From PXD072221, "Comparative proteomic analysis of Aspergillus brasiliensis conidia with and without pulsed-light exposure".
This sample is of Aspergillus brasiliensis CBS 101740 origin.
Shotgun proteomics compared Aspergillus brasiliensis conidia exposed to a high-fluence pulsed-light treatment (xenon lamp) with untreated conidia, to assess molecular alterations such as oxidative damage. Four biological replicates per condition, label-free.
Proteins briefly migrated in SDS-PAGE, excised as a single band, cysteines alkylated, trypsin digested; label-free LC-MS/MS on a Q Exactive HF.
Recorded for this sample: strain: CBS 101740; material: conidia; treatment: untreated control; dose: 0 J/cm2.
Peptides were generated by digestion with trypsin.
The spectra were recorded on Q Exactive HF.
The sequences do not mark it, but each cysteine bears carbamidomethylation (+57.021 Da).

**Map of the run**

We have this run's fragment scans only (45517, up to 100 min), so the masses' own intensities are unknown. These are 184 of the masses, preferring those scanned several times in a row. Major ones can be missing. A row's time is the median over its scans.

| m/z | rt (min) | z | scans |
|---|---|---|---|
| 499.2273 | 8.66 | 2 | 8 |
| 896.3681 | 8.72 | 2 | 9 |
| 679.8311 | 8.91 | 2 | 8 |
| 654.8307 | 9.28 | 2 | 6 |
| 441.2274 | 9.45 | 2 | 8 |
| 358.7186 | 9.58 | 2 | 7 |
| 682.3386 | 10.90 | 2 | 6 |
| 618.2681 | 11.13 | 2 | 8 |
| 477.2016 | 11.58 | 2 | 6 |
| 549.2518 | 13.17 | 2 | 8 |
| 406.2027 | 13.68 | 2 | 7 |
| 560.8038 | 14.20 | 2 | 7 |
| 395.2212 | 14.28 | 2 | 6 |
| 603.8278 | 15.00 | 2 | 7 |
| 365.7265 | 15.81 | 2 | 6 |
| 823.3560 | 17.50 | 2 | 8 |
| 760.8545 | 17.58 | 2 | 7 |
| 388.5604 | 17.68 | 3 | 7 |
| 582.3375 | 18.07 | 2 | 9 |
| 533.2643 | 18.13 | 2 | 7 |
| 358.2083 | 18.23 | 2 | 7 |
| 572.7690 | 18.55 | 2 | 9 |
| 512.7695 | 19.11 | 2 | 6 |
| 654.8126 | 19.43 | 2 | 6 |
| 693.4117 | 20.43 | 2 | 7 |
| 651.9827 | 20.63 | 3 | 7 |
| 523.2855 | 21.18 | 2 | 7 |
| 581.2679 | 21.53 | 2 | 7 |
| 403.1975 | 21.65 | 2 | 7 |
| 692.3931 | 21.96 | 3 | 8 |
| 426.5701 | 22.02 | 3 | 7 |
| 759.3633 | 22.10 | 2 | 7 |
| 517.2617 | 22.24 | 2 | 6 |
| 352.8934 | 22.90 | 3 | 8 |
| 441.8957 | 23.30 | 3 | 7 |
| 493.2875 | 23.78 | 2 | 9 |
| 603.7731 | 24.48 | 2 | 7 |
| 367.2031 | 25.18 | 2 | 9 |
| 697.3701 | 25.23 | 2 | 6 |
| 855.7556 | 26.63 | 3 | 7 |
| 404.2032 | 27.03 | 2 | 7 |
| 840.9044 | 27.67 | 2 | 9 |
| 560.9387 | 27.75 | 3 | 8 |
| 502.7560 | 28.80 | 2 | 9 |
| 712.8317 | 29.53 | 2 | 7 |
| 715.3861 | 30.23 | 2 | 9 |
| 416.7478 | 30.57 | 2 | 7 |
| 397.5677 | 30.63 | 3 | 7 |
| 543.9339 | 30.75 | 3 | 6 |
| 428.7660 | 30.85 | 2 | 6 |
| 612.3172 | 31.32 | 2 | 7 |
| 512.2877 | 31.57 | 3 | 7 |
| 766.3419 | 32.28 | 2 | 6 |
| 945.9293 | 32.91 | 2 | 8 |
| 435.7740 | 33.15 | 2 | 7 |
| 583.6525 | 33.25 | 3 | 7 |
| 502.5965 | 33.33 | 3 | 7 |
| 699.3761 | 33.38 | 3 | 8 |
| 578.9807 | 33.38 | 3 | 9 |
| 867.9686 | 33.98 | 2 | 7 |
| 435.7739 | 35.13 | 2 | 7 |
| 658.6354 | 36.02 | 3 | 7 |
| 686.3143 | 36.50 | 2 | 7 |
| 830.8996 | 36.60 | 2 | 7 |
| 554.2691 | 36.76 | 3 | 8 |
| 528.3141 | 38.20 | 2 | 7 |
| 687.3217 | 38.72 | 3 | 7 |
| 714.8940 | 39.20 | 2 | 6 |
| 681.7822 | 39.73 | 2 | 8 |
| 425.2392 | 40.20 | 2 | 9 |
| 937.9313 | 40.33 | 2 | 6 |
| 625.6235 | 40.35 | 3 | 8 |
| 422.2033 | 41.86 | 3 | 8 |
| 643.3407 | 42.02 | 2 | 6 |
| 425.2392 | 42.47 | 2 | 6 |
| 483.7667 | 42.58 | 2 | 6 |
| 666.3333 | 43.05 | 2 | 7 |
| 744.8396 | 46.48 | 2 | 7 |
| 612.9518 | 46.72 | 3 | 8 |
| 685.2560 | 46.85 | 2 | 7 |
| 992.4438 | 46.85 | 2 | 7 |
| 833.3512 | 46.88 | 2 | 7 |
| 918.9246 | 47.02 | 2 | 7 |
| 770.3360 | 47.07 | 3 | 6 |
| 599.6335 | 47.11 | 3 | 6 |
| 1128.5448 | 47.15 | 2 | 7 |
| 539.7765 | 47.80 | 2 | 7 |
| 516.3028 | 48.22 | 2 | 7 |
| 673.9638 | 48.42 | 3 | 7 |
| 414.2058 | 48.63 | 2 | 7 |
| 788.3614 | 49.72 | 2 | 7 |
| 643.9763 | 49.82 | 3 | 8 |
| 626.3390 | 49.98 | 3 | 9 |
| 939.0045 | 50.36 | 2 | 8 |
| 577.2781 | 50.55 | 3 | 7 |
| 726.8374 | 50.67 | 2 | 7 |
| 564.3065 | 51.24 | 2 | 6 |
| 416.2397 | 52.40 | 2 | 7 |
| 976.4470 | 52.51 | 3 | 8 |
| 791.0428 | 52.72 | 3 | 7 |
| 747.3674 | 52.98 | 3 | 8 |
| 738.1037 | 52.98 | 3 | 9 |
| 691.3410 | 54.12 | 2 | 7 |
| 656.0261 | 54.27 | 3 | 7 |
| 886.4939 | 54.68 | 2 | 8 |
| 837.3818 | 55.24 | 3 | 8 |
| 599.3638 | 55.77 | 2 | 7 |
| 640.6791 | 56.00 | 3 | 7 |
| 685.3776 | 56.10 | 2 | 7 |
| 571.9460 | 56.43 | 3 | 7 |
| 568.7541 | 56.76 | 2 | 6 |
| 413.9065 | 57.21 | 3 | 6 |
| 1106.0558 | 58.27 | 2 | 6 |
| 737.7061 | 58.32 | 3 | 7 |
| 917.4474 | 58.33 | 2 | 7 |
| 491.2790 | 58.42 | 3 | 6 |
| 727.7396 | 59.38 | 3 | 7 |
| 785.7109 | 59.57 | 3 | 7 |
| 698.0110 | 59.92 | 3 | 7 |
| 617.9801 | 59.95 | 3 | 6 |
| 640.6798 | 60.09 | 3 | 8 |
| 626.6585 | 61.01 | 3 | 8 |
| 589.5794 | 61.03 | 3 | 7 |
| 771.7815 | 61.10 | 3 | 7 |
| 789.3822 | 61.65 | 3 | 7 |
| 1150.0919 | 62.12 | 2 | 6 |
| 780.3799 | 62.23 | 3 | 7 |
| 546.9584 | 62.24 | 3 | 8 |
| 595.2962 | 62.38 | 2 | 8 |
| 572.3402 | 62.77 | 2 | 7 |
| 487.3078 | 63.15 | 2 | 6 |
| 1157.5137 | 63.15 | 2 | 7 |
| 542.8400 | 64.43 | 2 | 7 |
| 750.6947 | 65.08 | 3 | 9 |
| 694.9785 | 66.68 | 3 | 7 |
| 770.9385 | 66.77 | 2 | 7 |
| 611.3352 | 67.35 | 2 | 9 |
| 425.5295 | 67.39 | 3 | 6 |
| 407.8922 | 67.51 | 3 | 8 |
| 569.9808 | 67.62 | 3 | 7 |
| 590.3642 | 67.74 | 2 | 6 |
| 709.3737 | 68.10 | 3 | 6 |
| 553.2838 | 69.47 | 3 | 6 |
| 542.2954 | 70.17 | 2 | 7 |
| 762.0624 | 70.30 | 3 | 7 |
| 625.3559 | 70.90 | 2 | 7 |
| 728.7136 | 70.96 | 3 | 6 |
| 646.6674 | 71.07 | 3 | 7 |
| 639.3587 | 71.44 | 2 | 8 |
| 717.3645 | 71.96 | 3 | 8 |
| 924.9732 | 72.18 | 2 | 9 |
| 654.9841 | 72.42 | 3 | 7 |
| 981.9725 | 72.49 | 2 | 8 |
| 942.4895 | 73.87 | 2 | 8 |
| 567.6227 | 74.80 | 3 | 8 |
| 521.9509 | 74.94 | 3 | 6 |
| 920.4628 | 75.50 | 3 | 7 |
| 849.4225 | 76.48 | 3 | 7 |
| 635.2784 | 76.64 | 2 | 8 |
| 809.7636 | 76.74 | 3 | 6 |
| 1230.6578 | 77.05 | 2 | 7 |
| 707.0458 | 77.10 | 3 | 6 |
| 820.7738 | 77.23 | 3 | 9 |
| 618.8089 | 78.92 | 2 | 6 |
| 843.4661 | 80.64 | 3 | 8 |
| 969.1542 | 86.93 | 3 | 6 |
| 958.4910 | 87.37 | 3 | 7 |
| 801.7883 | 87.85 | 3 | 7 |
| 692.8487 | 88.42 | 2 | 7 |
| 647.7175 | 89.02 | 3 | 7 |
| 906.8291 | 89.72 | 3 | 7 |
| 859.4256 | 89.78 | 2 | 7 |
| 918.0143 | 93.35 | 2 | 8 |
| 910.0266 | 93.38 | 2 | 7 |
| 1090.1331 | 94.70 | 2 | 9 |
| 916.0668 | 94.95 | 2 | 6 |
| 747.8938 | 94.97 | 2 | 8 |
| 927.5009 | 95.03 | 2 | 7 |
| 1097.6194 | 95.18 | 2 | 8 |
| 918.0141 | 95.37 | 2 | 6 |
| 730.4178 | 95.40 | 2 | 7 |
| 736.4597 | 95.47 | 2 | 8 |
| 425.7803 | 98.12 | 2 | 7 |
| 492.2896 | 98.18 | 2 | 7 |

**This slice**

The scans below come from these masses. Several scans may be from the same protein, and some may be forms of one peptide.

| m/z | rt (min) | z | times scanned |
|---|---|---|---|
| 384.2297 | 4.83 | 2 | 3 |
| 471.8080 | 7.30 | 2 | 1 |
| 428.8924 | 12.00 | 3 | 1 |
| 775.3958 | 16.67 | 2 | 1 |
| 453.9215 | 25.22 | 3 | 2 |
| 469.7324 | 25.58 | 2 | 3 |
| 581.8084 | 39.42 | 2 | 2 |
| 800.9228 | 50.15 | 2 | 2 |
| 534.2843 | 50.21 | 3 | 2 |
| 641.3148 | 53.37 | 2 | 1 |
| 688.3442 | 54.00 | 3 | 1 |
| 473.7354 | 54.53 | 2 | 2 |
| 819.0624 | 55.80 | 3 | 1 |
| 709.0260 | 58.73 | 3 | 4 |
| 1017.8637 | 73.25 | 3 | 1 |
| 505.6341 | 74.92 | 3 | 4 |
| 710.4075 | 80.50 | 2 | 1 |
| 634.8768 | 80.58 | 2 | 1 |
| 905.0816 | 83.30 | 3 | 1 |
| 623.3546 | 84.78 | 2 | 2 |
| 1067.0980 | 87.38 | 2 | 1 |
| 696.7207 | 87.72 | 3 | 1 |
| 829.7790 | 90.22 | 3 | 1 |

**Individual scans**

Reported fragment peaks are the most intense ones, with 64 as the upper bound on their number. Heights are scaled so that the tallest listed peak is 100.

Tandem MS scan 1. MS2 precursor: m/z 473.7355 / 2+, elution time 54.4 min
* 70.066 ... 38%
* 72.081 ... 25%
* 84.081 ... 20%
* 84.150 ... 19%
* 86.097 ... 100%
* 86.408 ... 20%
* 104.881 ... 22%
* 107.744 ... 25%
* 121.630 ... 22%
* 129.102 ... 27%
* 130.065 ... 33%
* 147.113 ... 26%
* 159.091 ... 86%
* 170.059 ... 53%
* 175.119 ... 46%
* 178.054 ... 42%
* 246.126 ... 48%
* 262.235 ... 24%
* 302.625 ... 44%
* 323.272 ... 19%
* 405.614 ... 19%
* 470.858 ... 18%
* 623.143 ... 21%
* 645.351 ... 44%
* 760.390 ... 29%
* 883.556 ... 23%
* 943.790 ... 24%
Matched peaks: -
Top hit: no confident match

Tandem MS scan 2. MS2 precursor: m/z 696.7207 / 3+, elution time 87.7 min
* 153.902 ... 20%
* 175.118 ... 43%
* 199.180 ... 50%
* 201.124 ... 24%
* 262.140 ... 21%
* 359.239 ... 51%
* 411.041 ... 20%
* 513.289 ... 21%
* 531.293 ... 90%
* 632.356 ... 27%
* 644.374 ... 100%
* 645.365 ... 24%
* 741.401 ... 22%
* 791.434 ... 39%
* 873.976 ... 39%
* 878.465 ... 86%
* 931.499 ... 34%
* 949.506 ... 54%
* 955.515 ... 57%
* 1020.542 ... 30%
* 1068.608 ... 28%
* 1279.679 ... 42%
Matched peaks:
175.118 → y1 +R
359.239 → y3 +LA
531.293 → y5 +GD
644.374 → y6 +I
791.434 → y7 +F
878.465 → y8 +S
949.506 → y9 +A
1020.542 → y10 +A
873.976 → y17 2+
931.499 → y18 2+ +D
955.515 → b9
1068.608 → b10 +L
1279.679 → b13-H2O
199.180 → a2
Top hit: LLDGDRIATLAASFIGDLAR
Assignment confidence: 99%
From: Phosphoacetylglucosamine mutase (ASPBRDRAFT_629961, A0A1L9UG57)

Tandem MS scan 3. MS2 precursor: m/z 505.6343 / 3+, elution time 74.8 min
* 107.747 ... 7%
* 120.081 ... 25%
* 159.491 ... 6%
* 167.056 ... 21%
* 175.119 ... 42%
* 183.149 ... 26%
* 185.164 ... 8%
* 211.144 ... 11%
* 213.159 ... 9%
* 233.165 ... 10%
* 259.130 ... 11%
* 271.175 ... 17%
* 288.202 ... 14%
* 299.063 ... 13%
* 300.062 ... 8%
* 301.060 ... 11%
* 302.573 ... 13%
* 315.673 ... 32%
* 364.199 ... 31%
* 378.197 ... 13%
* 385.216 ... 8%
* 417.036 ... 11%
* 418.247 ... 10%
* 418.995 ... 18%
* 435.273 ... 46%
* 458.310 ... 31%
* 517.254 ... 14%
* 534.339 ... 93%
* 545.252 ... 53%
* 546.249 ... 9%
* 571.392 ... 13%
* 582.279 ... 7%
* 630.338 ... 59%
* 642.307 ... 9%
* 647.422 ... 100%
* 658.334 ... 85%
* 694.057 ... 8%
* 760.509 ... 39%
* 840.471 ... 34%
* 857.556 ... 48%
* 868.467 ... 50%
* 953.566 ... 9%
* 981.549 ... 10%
Matched peaks:
175.119 → y1 +R
288.202 → y2 +I
435.273 → y3 +F
534.339 → y4 +V
647.422 → y5 +I
760.509 → y6 +L
857.556 → y7 +P
385.216 → b3 +LRD
545.252 → b4 +C
658.334 → b5 +L
378.197 → b6 2+ +P
868.467 → b7 +L
981.549 → b8 +I
271.175 → y2-NH3
418.247 → y3-NH3
517.254 → a4
630.338 → a5
840.471 → a7
183.149 → int(LP-CO)
185.164 → int(IV-CO)
211.144 → int(LP)
213.159 → int(IV)
120.081 → F immonium
Top hit: LRDCLPLIVFIR
Assignment confidence: 99%
From: 40S ribosomal protein S4 (ASPBRDRAFT_51000, A0A1L9V2R0)

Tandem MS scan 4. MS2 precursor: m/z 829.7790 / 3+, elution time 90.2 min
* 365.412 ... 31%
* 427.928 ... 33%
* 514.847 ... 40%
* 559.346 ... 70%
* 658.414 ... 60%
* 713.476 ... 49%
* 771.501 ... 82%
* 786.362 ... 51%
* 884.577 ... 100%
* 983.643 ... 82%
Matched peaks:
559.346 → y5
658.414 → y6 +V
771.501 → y7 +L
884.577 → y8 +L
983.643 → y9 +V
786.362 → b8
Top hit: AATAQDDITGDGTTSVVLLVGELLK
Assignment confidence: 90%
From: T-complex protein 1 subunit zeta (ASPBRDRAFT_177973, A0A1L9UK54)

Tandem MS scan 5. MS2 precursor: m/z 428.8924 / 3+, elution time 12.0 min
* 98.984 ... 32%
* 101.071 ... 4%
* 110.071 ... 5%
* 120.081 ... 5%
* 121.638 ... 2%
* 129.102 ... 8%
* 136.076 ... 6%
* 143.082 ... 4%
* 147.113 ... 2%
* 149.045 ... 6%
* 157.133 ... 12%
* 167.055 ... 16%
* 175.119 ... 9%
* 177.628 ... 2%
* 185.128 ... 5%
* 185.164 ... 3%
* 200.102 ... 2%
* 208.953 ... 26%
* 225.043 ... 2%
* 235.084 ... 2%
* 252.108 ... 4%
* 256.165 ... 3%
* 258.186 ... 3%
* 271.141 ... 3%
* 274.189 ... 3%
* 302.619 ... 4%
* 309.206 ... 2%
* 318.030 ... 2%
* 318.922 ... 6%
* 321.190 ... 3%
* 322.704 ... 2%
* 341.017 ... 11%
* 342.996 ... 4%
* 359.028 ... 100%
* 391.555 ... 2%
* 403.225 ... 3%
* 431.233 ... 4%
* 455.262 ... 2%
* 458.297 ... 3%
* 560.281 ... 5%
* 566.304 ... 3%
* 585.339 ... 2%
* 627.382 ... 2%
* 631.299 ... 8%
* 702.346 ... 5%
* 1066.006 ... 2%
Matched peaks:
175.119 → y1 +R
431.233 → y3 +QQ
560.281 → y4 +E
702.346 → y6 +AA
185.128 → b2 +AI
256.165 → b3 +A
455.262 → b5 +AQ
566.304 → b6-NH3
157.133 → a2
101.071 → Q immonium
Top hit: AIAAQQAAEQQR
Assignment confidence: 90%
From: 40S ribosomal protein S3 (ASPBRDRAFT_155391, A0A1L9UFR2)

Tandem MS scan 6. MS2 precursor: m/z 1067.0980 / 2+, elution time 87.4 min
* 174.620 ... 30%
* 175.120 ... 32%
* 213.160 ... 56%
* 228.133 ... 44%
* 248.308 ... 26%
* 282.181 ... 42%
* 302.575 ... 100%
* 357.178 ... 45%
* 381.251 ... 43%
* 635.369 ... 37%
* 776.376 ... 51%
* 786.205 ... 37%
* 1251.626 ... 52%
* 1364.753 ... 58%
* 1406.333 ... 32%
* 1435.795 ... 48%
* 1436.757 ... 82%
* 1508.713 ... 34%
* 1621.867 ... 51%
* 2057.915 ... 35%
Matched peaks:
635.369 → y5
1251.626 → y11
1364.753 → y12 +L
1435.795 → y13 +A
213.160 → b2 +LV
282.181 → b3-H2O
381.251 → b4-H2O
Top hit: LVSVINAALTASEVEFLDLK selected as M+1
Assignment confidence: 90%
From: Phosphoacetylglucosamine mutase (ASPBRDRAFT_629961, A0A1L9UG57)

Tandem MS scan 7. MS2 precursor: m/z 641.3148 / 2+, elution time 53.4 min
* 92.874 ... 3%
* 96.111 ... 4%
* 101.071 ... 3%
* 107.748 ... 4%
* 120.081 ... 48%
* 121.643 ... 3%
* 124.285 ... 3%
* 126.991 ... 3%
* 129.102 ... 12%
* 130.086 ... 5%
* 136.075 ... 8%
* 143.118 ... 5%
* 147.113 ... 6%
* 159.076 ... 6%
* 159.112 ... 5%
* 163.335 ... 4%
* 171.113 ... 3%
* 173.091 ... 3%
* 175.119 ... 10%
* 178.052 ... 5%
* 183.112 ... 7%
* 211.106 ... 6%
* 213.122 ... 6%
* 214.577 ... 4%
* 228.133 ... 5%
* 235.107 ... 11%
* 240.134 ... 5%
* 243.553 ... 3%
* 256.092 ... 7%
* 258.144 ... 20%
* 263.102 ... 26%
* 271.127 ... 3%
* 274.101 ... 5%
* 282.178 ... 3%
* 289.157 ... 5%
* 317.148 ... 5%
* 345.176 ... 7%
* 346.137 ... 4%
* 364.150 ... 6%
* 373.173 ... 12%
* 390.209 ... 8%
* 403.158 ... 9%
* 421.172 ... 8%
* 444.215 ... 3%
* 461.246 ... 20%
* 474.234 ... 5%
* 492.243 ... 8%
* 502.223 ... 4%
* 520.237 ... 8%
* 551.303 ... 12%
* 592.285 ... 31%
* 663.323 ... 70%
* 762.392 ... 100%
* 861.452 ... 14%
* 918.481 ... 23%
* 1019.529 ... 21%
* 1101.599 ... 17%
Matched peaks:
175.119 → y1 +R
390.209 → y4 +TGG
461.246 → y5 +A
592.285 → y6 +M
663.323 → y7 +A
762.392 → y8 +V
861.452 → y9 +V
918.481 → y10 +G
1019.529 → y11 +T
263.102 → b2 +FD
364.150 → b3 +T
421.172 → b4 +G
520.237 → b5 +V
444.215 → y5-NH3
346.137 → b3-H2O
403.158 → b4-H2O
235.107 → a2
492.243 → a5
143.118 → int(VA-CO)
159.076 → int(TG)
171.113 → int(VA)
173.091 → int(AT)
240.134 → int(TGV-H2O)
256.092 → int(DTG-H2O)
258.144 → int(TGV)
274.101 → int(DTG)
373.173 → int(DTGV)
120.081 → F immonium
Top hit: FDTGVVAMATGGR
Assignment confidence: 99%
From: 40S ribosomal protein S4 (ASPBRDRAFT_51000, A0A1L9V2R0)

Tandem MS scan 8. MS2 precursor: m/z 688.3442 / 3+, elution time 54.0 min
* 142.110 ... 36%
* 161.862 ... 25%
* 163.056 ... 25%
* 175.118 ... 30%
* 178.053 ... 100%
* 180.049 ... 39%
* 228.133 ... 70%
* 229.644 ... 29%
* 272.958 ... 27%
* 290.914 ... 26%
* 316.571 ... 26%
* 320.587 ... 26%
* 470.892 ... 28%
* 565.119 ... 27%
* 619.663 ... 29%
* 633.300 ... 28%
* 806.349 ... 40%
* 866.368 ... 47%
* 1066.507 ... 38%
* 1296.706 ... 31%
Matched peaks:
175.118 → y1 +R
866.368 → y6
1066.507 → y8 +TV
633.300 → y10 2+ +AQ
228.133 → b2 +VQ
Top hit: VQLLSEQAQTVDFEHYR
Assignment confidence: 90%
From: ATP synthase subunit d, mitochondrial (ASPBRDRAFT_46373, A0A1L9UBK4)

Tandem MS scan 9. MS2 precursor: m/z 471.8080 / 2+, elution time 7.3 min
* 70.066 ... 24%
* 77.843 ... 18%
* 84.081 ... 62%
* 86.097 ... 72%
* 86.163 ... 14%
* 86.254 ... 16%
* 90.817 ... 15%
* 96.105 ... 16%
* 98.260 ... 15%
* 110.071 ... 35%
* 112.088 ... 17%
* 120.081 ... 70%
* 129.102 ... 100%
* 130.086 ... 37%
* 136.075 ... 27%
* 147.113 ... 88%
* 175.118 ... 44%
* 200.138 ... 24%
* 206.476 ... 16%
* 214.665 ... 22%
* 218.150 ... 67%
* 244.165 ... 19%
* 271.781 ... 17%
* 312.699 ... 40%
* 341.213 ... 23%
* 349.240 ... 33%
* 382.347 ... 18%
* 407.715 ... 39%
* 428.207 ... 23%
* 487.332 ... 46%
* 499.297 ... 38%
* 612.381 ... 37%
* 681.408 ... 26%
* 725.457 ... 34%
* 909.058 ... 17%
Matched peaks:
147.113 → y1 +K
218.150 → y2 +A
499.297 → b4
612.381 → b5 +I
725.457 → b6 +I
129.102 → y1-H2O
130.086 → y1-NH3
200.138 → y2-H2O
84.081 → K-NH3 immonium
86.097 → L/I immonium
112.088 → R-NH3 immonium
Top hit: KRVDIIAK
Assignment confidence: 85%
From: Ribosomal protein L32e (ASPBRDRAFT_162626, A0A1L9U5G0)

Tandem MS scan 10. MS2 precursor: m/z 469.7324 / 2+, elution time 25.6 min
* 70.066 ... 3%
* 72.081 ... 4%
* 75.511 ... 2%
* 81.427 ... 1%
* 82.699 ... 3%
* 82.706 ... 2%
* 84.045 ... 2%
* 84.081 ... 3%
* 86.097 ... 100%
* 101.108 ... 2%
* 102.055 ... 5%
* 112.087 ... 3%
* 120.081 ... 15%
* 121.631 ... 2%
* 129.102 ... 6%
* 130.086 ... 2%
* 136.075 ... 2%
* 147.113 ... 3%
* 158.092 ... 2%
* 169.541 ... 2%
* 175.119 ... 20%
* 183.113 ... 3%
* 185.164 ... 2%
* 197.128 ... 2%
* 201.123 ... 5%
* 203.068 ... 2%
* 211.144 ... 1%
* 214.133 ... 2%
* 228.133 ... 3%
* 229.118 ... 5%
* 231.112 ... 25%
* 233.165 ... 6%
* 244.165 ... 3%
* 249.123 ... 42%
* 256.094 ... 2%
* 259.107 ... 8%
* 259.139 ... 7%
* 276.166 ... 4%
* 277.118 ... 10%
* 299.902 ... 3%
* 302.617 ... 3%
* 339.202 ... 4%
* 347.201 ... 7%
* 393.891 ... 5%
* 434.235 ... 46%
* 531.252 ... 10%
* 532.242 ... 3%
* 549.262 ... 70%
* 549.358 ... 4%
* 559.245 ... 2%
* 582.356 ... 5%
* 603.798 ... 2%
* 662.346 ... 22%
Matched peaks:
175.119 → y1 +R
276.166 → y2 +T
347.201 → y3 +A
434.235 → y4 +S
549.262 → y5 +D
662.346 → y6 +I
277.118 → b2 +EF
158.092 → y1-NH3
259.139 → y2-NH3
531.252 → y5-H2O
259.107 → b2-H2O
102.055 → a1
249.123 → a2
201.123 → int(ID-CO)
203.068 → int(DS)
229.118 → int(ID)
84.045 → E-H2O immonium
86.097 → L/I immonium
112.087 → R-NH3 immonium
120.081 → F immonium
Top hit: EFIDSATR
Assignment confidence: 99%
From: 40S ribosomal protein S3 (ASPBRDRAFT_155391, A0A1L9UFR2)

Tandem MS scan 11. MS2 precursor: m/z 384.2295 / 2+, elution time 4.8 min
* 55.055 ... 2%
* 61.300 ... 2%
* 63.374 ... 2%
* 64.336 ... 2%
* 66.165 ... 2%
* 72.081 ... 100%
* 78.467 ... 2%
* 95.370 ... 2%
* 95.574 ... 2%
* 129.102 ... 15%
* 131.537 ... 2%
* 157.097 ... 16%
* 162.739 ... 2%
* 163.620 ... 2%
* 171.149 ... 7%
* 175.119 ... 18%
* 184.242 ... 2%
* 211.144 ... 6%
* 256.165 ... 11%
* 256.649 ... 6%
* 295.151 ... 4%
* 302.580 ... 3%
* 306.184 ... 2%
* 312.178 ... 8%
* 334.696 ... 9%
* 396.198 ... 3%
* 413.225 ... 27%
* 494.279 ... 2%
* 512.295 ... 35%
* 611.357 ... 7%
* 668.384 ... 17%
Matched peaks:
175.119 → y1 +R
312.178 → y2 +H
413.225 → y3 +T
512.295 → y4 +V
256.649 → y4 2+
611.357 → y5 +V
306.184 → y5 2+
668.384 → y6 +G
334.696 → y6 2+
157.097 → b2 +VG
256.165 → b3 +V
295.151 → y2-NH3
396.198 → y3-NH3
494.279 → y4-H2O
129.102 → a2
72.081 → V immonium
Top hit: VGVVTHR
Assignment confidence: 99%
From: 40S ribosomal protein S4 (ASPBRDRAFT_51000, A0A1L9V2R0)

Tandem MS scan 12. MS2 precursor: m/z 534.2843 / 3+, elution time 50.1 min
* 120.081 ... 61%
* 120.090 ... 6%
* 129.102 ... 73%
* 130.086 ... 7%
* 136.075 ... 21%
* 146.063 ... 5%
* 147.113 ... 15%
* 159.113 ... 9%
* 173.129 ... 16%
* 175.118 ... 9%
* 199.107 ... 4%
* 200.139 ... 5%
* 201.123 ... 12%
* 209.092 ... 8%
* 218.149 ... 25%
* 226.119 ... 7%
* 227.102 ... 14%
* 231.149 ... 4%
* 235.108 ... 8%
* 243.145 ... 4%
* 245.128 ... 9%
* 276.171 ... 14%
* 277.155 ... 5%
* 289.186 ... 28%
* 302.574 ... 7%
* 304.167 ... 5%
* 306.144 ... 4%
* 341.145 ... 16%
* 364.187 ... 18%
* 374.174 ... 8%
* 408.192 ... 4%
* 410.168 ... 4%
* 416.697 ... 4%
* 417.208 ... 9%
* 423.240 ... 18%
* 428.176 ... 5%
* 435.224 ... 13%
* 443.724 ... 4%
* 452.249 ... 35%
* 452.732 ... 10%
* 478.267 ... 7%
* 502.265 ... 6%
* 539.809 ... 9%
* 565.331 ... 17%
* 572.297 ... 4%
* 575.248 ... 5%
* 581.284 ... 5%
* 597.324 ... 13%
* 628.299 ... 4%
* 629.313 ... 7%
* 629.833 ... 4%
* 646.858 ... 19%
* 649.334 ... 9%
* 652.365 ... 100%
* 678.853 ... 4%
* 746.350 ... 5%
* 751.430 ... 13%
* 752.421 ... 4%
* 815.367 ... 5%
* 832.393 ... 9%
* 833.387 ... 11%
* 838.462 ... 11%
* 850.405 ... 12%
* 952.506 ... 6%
Matched peaks:
147.113 → y1 +K
218.149 → y2 +A
289.186 → y3 +A
452.249 → y4 +Y
565.331 → y5 +L
652.365 → y6 +S
751.430 → y7 +V
838.462 → y8 +S
952.506 → y9 +N
276.171 → b2 +FK
423.240 → b3 +F
649.334 → b5 +PE
850.405 → b7 +NS
129.102 → y1-H2O
130.086 → y1-NH3
200.139 → y2-H2O
201.123 → y2-NH3
435.224 → y4-NH3
581.284 → y11-NH3 2+
746.350 → b6-NH3
832.393 → b7-H2O
833.387 → b7-NH3
416.697 → b7-H2O 2+
199.107 → int(PE-CO)
209.092 → int(PE-H2O)
227.102 → int(PE)
235.108 → int(YA)
245.128 → int(FP)
277.155 → int(LY)
306.144 → int(YAA)
341.145 → int(PEN)
364.187 → int(SLY)
428.176 → int(PENS)
502.265 → int(KFPE)
120.081 → F immonium
136.075 → Y immonium
Top hit: FKFPENSVSLYAAK
Assignment confidence: 99%
From: 40S ribosomal protein S3 (ASPBRDRAFT_155391, A0A1L9UFR2)

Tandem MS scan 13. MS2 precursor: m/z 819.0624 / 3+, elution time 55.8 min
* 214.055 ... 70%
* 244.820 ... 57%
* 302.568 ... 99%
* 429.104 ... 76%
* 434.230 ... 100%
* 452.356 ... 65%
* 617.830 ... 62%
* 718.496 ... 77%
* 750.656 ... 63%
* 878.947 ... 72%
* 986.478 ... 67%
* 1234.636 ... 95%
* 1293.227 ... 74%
Matched peaks:
434.230 → y4
1234.636 → y11
617.830 → y11 2+
878.947 → y16 2+
Top hit: FTDGFMIHSGQPAKEFIDSATR
Assignment confidence: 60%
From: 40S ribosomal protein S3 (ASPBRDRAFT_155391, A0A1L9UFR2), if the peptide is right

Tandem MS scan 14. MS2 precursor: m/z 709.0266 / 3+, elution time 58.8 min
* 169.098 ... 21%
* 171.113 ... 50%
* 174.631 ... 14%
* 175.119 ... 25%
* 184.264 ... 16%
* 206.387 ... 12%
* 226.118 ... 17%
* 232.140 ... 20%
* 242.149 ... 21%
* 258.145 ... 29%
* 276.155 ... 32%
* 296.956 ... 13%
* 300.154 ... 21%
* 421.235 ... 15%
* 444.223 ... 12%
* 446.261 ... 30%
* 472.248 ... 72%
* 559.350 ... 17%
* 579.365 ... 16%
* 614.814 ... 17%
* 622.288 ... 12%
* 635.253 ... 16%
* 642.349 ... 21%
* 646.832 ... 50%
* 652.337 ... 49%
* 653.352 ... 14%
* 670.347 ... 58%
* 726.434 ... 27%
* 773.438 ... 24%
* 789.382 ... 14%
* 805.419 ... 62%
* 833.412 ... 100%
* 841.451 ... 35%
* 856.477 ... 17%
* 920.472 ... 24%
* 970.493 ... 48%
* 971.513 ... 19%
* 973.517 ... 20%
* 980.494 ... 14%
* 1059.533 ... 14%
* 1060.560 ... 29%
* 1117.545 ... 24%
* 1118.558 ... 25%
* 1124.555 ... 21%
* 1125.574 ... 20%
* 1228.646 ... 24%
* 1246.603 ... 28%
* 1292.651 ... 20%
Matched peaks:
276.155 → y2 +EK
446.261 → y4 +GI
559.350 → y5 +I
773.438 → y7 +DV
920.472 → y8 +M[Oxidation]
1124.555 → y10 +GF
1292.651 → y12 +PA
646.832 → y12 2+
472.248 → b4
670.347 → b6 +PT
833.412 → b7 +Y
258.145 → y2-H2O
856.477 → y8-CH4SO
1060.560 → y10-CH4SO
1228.646 → y12-CH4SO
652.337 → b6-H2O
805.419 → a7
169.098 → int(PA)
171.113 → int(IG)
226.118 → int(PAG)
300.154 → int(GIE)
Top hit: VRTDPTYPAGFM[Oxidation]DVIGIEK
Assignment confidence: 99%
From: 40S ribosomal protein S4 (ASPBRDRAFT_51000, A0A1L9V2R0)

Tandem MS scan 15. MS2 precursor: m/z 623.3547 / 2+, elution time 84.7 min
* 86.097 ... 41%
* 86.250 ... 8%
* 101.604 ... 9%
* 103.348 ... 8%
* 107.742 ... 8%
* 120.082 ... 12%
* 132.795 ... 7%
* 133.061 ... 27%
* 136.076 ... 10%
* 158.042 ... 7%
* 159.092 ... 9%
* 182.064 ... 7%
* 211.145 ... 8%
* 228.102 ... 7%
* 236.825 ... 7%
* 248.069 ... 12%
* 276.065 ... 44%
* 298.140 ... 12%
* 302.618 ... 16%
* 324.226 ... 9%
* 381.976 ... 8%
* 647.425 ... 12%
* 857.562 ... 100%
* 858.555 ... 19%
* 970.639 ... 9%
Compared with scan 3, this peptide measures about 269.19 Da lighter. The peaks in common include that scan's y5 and y7. Shifted by that mass: scan 3's b4 to 276.065 (b2 here).
Matched peaks:
647.425 → y5
857.562 → y7 +PL
970.639 → y8 +L
276.065 → b2 +DC
248.069 → a2
211.145 → int(LP)
324.226 → int(LPL)
86.097 → L/I immonium
120.082 → F immonium
Top hit: DCLPLIVFIR
Assignment confidence: 90%
From: 40S ribosomal protein S4 (ASPBRDRAFT_51000, A0A1L9V2R0)

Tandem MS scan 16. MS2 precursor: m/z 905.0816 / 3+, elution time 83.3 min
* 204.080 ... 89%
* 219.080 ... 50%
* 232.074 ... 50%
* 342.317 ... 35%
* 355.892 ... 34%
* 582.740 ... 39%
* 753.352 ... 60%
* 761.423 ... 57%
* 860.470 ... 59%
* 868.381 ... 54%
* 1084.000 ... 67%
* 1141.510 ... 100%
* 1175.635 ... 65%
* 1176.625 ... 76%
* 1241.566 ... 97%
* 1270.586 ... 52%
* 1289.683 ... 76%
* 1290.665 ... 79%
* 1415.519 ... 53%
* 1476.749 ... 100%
Matched peaks:
753.352 → y6
868.381 → y7 +D
1084.000 → y18 2+
1141.510 → y19 2+ +D
1241.566 → y21 2+ +SL
232.074 → b2 +CA
204.080 → a2
Top hit: CASLDGDADRIVYYFVDESNTFR
Assignment confidence: 60%
From: Phosphoacetylglucosamine mutase (ASPBRDRAFT_629961, A0A1L9UG57), if the peptide is right

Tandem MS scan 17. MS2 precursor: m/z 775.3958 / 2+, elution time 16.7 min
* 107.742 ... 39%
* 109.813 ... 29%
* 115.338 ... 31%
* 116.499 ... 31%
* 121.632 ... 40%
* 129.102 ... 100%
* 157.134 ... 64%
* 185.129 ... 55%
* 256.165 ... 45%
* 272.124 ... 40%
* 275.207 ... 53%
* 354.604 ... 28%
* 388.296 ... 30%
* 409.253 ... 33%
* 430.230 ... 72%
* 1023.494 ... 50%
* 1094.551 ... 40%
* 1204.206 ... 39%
Matched peaks:
430.230 → y4
1023.494 → y9
1094.551 → y10 +A
185.129 → b2 +AI
256.165 → b3 +A
129.102 → y1-H2O
157.134 → a2
272.124 → int(AEA)
Top hit: AIAEAASQYSKPEGK
Assignment confidence: 90%
From: Phosphoacetylglucosamine mutase (ASPBRDRAFT_629961, A0A1L9UG57)

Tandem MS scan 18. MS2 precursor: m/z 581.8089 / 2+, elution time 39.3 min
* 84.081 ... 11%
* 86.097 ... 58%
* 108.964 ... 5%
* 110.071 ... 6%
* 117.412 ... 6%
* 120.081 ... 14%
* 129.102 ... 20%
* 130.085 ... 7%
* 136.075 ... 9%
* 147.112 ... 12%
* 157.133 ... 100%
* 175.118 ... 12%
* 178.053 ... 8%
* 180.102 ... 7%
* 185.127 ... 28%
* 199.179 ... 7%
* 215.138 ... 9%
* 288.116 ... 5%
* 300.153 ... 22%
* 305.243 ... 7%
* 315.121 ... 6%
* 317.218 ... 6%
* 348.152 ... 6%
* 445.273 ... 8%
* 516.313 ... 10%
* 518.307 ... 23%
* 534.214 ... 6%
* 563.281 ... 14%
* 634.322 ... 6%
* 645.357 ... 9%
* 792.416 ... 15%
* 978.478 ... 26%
Matched peaks:
147.112 → y1 +K
317.218 → y3 +AV
445.273 → y4 +Q
516.313 → y5 +A
645.357 → y6 +E
792.416 → y7 +F
978.478 → y9 +DA
185.127 → b2 +AI
300.153 → b3 +D
129.102 → y1-H2O
130.085 → y1-NH3
157.133 → a2
348.152 → int(AFE)
84.081 → K-NH3 immonium
86.097 → L/I immonium
120.081 → F immonium
Top hit: AIDAFEAQAVK
Assignment confidence: 99%
From: ATP synthase subunit d, mitochondrial (ASPBRDRAFT_46373, A0A1L9UBK4)

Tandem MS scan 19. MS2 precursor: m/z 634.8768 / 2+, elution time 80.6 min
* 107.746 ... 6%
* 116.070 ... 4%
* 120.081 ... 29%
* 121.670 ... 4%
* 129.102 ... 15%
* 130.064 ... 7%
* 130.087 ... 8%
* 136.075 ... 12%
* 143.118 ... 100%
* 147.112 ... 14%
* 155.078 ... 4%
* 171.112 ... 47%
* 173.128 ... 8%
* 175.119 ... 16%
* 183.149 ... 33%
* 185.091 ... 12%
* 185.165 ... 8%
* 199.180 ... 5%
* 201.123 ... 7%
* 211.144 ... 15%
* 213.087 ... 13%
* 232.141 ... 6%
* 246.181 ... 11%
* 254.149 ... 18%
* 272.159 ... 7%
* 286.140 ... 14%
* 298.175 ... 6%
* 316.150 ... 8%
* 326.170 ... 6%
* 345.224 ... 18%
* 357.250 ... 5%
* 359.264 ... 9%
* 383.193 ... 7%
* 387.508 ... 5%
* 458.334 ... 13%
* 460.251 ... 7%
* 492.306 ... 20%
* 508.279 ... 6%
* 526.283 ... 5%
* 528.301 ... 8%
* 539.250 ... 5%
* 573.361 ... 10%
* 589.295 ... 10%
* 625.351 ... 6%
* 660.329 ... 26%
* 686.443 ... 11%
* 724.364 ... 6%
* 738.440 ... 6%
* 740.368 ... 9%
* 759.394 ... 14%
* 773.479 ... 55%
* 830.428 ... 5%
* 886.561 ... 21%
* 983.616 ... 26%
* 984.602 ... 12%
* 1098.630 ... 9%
Matched peaks:
147.112 → y1 +K
246.181 → y2 +V
359.264 → y3 +L
458.334 → y4 +V
573.361 → y5 +D
686.443 → y6 +L
773.479 → y7 +S
886.561 → y8 +L
983.616 → y9 +P
492.306 → y9 2+
1098.630 → y10 +D
171.112 → b2 +GI
286.140 → b3 +D
383.193 → b4 +P
129.102 → y1-H2O
130.087 → y1-NH3
143.118 → a2
173.128 → int(LS-CO)
183.149 → int(PL-CO)
185.091 → int(DP-CO)
201.123 → int(LS)
211.144 → int(PL)
213.087 → int(DP)
298.175 → int(PLS)
316.150 → int(SLD)
326.170 → int(IDP)
526.283 → int(PLSLD)
625.351 → int(PLSLDV)
Top hit: GIDPLSLDVLVK
Assignment confidence: 99%
From: T-complex protein 1 subunit zeta (ASPBRDRAFT_177973, A0A1L9UK54)

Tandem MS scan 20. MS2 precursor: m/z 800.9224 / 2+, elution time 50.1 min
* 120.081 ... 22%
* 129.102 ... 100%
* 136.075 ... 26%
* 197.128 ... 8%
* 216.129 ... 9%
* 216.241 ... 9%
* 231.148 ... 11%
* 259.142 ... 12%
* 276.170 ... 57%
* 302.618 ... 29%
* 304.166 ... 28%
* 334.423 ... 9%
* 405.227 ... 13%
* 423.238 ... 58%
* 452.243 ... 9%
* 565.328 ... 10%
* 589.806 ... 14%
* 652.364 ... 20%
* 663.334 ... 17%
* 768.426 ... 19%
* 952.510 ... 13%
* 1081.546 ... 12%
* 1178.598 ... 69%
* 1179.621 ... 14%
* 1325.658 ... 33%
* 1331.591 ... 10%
Same neutral mass as scan 12, in a different charge state and at about the same time. Shared peaks include scan 12's b2, b3, y4, y5, y6 and y9.
Matched peaks:
452.243 → y4
565.328 → y5 +L
652.364 → y6 +S
952.510 → y9 +NSV
1081.546 → y10 +E
1178.598 → y11 +P
589.806 → y11 2+
1325.658 → y12 +F
663.334 → y12 2+
276.170 → b2 +FK
423.238 → b3 +F
129.102 → y1-H2O
259.142 → b2-NH3
405.227 → b3-H2O
120.081 → F immonium
136.075 → Y immonium
Top hit: FKFPENSVSLYAAK
Assignment confidence: 99%
From: 40S ribosomal protein S3 (ASPBRDRAFT_155391, A0A1L9UFR2)

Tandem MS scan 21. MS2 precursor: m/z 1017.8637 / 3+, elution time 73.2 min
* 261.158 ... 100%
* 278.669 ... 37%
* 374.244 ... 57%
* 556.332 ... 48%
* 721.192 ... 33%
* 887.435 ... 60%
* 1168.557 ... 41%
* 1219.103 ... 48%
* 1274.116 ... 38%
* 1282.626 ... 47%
Matched peaks:
556.332 → y5
278.669 → y5 2+
1168.557 → y21 2+
261.158 → b2 +IF
374.244 → b3 +L
Top hit: IFLLQVSDAYKPTSPFEDEVVDGARPR selected as M+2
Assignment confidence: 60%
From: Xylose isomerase-like TIM barrel domain-containing protein (ASPBRDRAFT_25582, A0A1L9V241), if the peptide is right

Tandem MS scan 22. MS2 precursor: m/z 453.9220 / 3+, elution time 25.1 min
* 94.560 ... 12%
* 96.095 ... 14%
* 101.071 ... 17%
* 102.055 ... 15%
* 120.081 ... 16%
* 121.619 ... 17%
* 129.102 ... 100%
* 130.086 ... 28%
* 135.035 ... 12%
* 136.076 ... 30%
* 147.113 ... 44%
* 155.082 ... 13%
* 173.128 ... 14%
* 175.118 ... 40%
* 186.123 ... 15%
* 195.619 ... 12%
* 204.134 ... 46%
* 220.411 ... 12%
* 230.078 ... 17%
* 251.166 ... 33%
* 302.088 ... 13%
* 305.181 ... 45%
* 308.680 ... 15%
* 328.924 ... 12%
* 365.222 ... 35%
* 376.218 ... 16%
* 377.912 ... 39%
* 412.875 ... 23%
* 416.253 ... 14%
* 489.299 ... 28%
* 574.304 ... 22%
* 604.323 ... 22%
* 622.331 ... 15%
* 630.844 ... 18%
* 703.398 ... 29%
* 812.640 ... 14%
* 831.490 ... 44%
Matched peaks:
147.113 → y1 +K
204.134 → y2 +G
305.181 → y3 +T
376.218 → y4 +A
489.299 → y5 +I
604.323 → y6 +D
703.398 → y7 +V
831.490 → y8 +K
416.253 → y8 2+
630.844 → y12 2+
129.102 → y1-H2O
130.086 → y1-NH3
622.331 → y12-NH3 2+
186.123 → a2
Top hit: VNDTVKVDIATGK
Assignment confidence: 99%
From: 40S ribosomal protein S4 (ASPBRDRAFT_51000, A0A1L9V2R0)

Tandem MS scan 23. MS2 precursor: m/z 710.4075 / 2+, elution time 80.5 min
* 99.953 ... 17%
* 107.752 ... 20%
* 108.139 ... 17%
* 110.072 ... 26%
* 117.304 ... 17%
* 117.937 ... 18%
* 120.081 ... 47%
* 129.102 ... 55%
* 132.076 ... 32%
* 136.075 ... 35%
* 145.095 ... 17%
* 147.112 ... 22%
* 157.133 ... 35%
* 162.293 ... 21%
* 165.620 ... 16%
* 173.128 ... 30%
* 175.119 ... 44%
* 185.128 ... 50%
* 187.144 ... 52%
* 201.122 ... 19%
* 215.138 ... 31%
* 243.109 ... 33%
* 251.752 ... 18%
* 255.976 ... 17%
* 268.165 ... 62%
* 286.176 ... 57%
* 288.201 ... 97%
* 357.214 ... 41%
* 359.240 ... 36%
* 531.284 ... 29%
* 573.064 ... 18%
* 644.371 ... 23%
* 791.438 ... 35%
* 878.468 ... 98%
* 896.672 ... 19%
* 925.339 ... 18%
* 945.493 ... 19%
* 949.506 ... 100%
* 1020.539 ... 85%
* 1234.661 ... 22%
Matched peaks:
175.119 → y1 +R
359.240 → y3 +LA
531.284 → y5 +GD
644.371 → y6 +I
791.438 → y7 +F
878.468 → y8 +S
949.506 → y9 +A
1020.539 → y10 +A
1234.661 → y12 +TL
185.128 → b2 +IA
286.176 → b3 +T
268.165 → b3-H2O
157.133 → a2
187.144 → int(TL-CO)
215.138 → int(TL)
357.214 → int(ATLA)
120.081 → F immonium
Top hit: IATLAASFIGDLAR selected as M+1
Assignment confidence: 99%
From: Phosphoacetylglucosamine mutase (ASPBRDRAFT_629961, A0A1L9UG57)

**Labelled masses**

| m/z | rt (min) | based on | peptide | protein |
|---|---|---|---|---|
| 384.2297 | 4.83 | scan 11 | VGVVTHR | 40S ribosomal protein S4 (A0A1L9V2R0) |
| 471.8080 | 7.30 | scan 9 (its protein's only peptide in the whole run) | KRVDIIAK | Ribosomal protein L32e (A0A1L9U5G0) (rests on one peptide) |
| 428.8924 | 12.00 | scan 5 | AIAAQQAAEQQR | 40S ribosomal protein S3 (A0A1L9UFR2) |
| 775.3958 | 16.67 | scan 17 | AIAEAASQYSKPEGK | Phosphoacetylglucosamine mutase (A0A1L9UG57) |
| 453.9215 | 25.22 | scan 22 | VNDTVKVDIATGK | 40S ribosomal protein S4 (A0A1L9V2R0) |
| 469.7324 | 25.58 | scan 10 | EFIDSATR | 40S ribosomal protein S3 (A0A1L9UFR2) |
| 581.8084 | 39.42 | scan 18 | AIDAFEAQAVK | ATP synthase subunit d, mitochondrial (A0A1L9UBK4) |
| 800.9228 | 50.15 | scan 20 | FKFPENSVSLYAAK | 40S ribosomal protein S3 (A0A1L9UFR2) |
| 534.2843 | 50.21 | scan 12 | FKFPENSVSLYAAK | 40S ribosomal protein S3 (A0A1L9UFR2) |
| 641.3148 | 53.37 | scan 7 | FDTGVVAMATGGR | 40S ribosomal protein S4 (A0A1L9V2R0) |
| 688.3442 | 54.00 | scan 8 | VQLLSEQAQTVDFEHYR | ATP synthase subunit d, mitochondrial (A0A1L9UBK4) |
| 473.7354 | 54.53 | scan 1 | unknown | - |
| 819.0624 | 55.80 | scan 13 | FTDGFMIHSGQPAKEFIDSATR (uncertain) | 40S ribosomal protein S3 (A0A1L9UFR2), if the peptide is right |
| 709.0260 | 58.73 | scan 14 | VRTDPTYPAGFM[Oxidation]DVIGIEK | 40S ribosomal protein S4 (A0A1L9V2R0) |
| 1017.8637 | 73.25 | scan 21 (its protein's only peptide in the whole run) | IFLLQVSDAYKPTSPFEDEVVDGARPR selected as M+2 (uncertain) | Xylose isomerase-like TIM barrel domain-containing protein (A0A1L9V241), if the peptide is right (rests on one peptide) |
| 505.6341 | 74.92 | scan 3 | LRDCLPLIVFIR | 40S ribosomal protein S4 (A0A1L9V2R0) |
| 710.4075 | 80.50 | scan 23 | IATLAASFIGDLAR selected as M+1 | Phosphoacetylglucosamine mutase (A0A1L9UG57) |
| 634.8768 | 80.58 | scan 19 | GIDPLSLDVLVK | T-complex protein 1 subunit zeta (A0A1L9UK54) |
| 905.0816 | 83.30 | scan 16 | CASLDGDADRIVYYFVDESNTFR (uncertain) | Phosphoacetylglucosamine mutase (A0A1L9UG57), if the peptide is right |
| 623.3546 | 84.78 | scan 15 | DCLPLIVFIR | 40S ribosomal protein S4 (A0A1L9V2R0) |
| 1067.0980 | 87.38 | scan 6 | LVSVINAALTASEVEFLDLK selected as M+1 | Phosphoacetylglucosamine mutase (A0A1L9UG57) |
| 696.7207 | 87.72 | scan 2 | LLDGDRIATLAASFIGDLAR | Phosphoacetylglucosamine mutase (A0A1L9UG57) |
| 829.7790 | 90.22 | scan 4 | AATAQDDITGDGTTSVVLLVGELLK | T-complex protein 1 subunit zeta (A0A1L9UK54) |

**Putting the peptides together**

- Scans 2, 6, 17 and 23: 4 peptides of Phosphoacetylglucosamine mutase (ASPBRDRAFT_629961, A0A1L9UG57). These scans cover residues 9-23, 141-160 and 305-324 of its 551 residues. Scan 16 may belong here too.
- Scans 3, 7, 11, 14, 15 and 22: 6 peptides of 40S ribosomal protein S4 (ASPBRDRAFT_51000, A0A1L9V2R0). These scans cover residues 38-49, 76-94, 156-168, 175-187 and 192-198 of its 258 residues.
- Scans 4 and 19: 2 peptides of T-complex protein 1 subunit zeta (ASPBRDRAFT_177973, A0A1L9UK54). These scans cover residues 80-104 and 297-308 of its 540 residues.
- Scans 5, 10, 12 and 20: 3 peptides of 40S ribosomal protein S3 (ASPBRDRAFT_155391, A0A1L9UFR2). These scans cover residues 80-93, 169-176 and 234-245 of its 266 residues. Scan 13 may belong here too.
- Scans 8 and 18: 2 peptides of ATP synthase subunit d, mitochondrial (ASPBRDRAFT_46373, A0A1L9UBK4). These scans cover residues 43-59 and 91-101 of its 173 residues.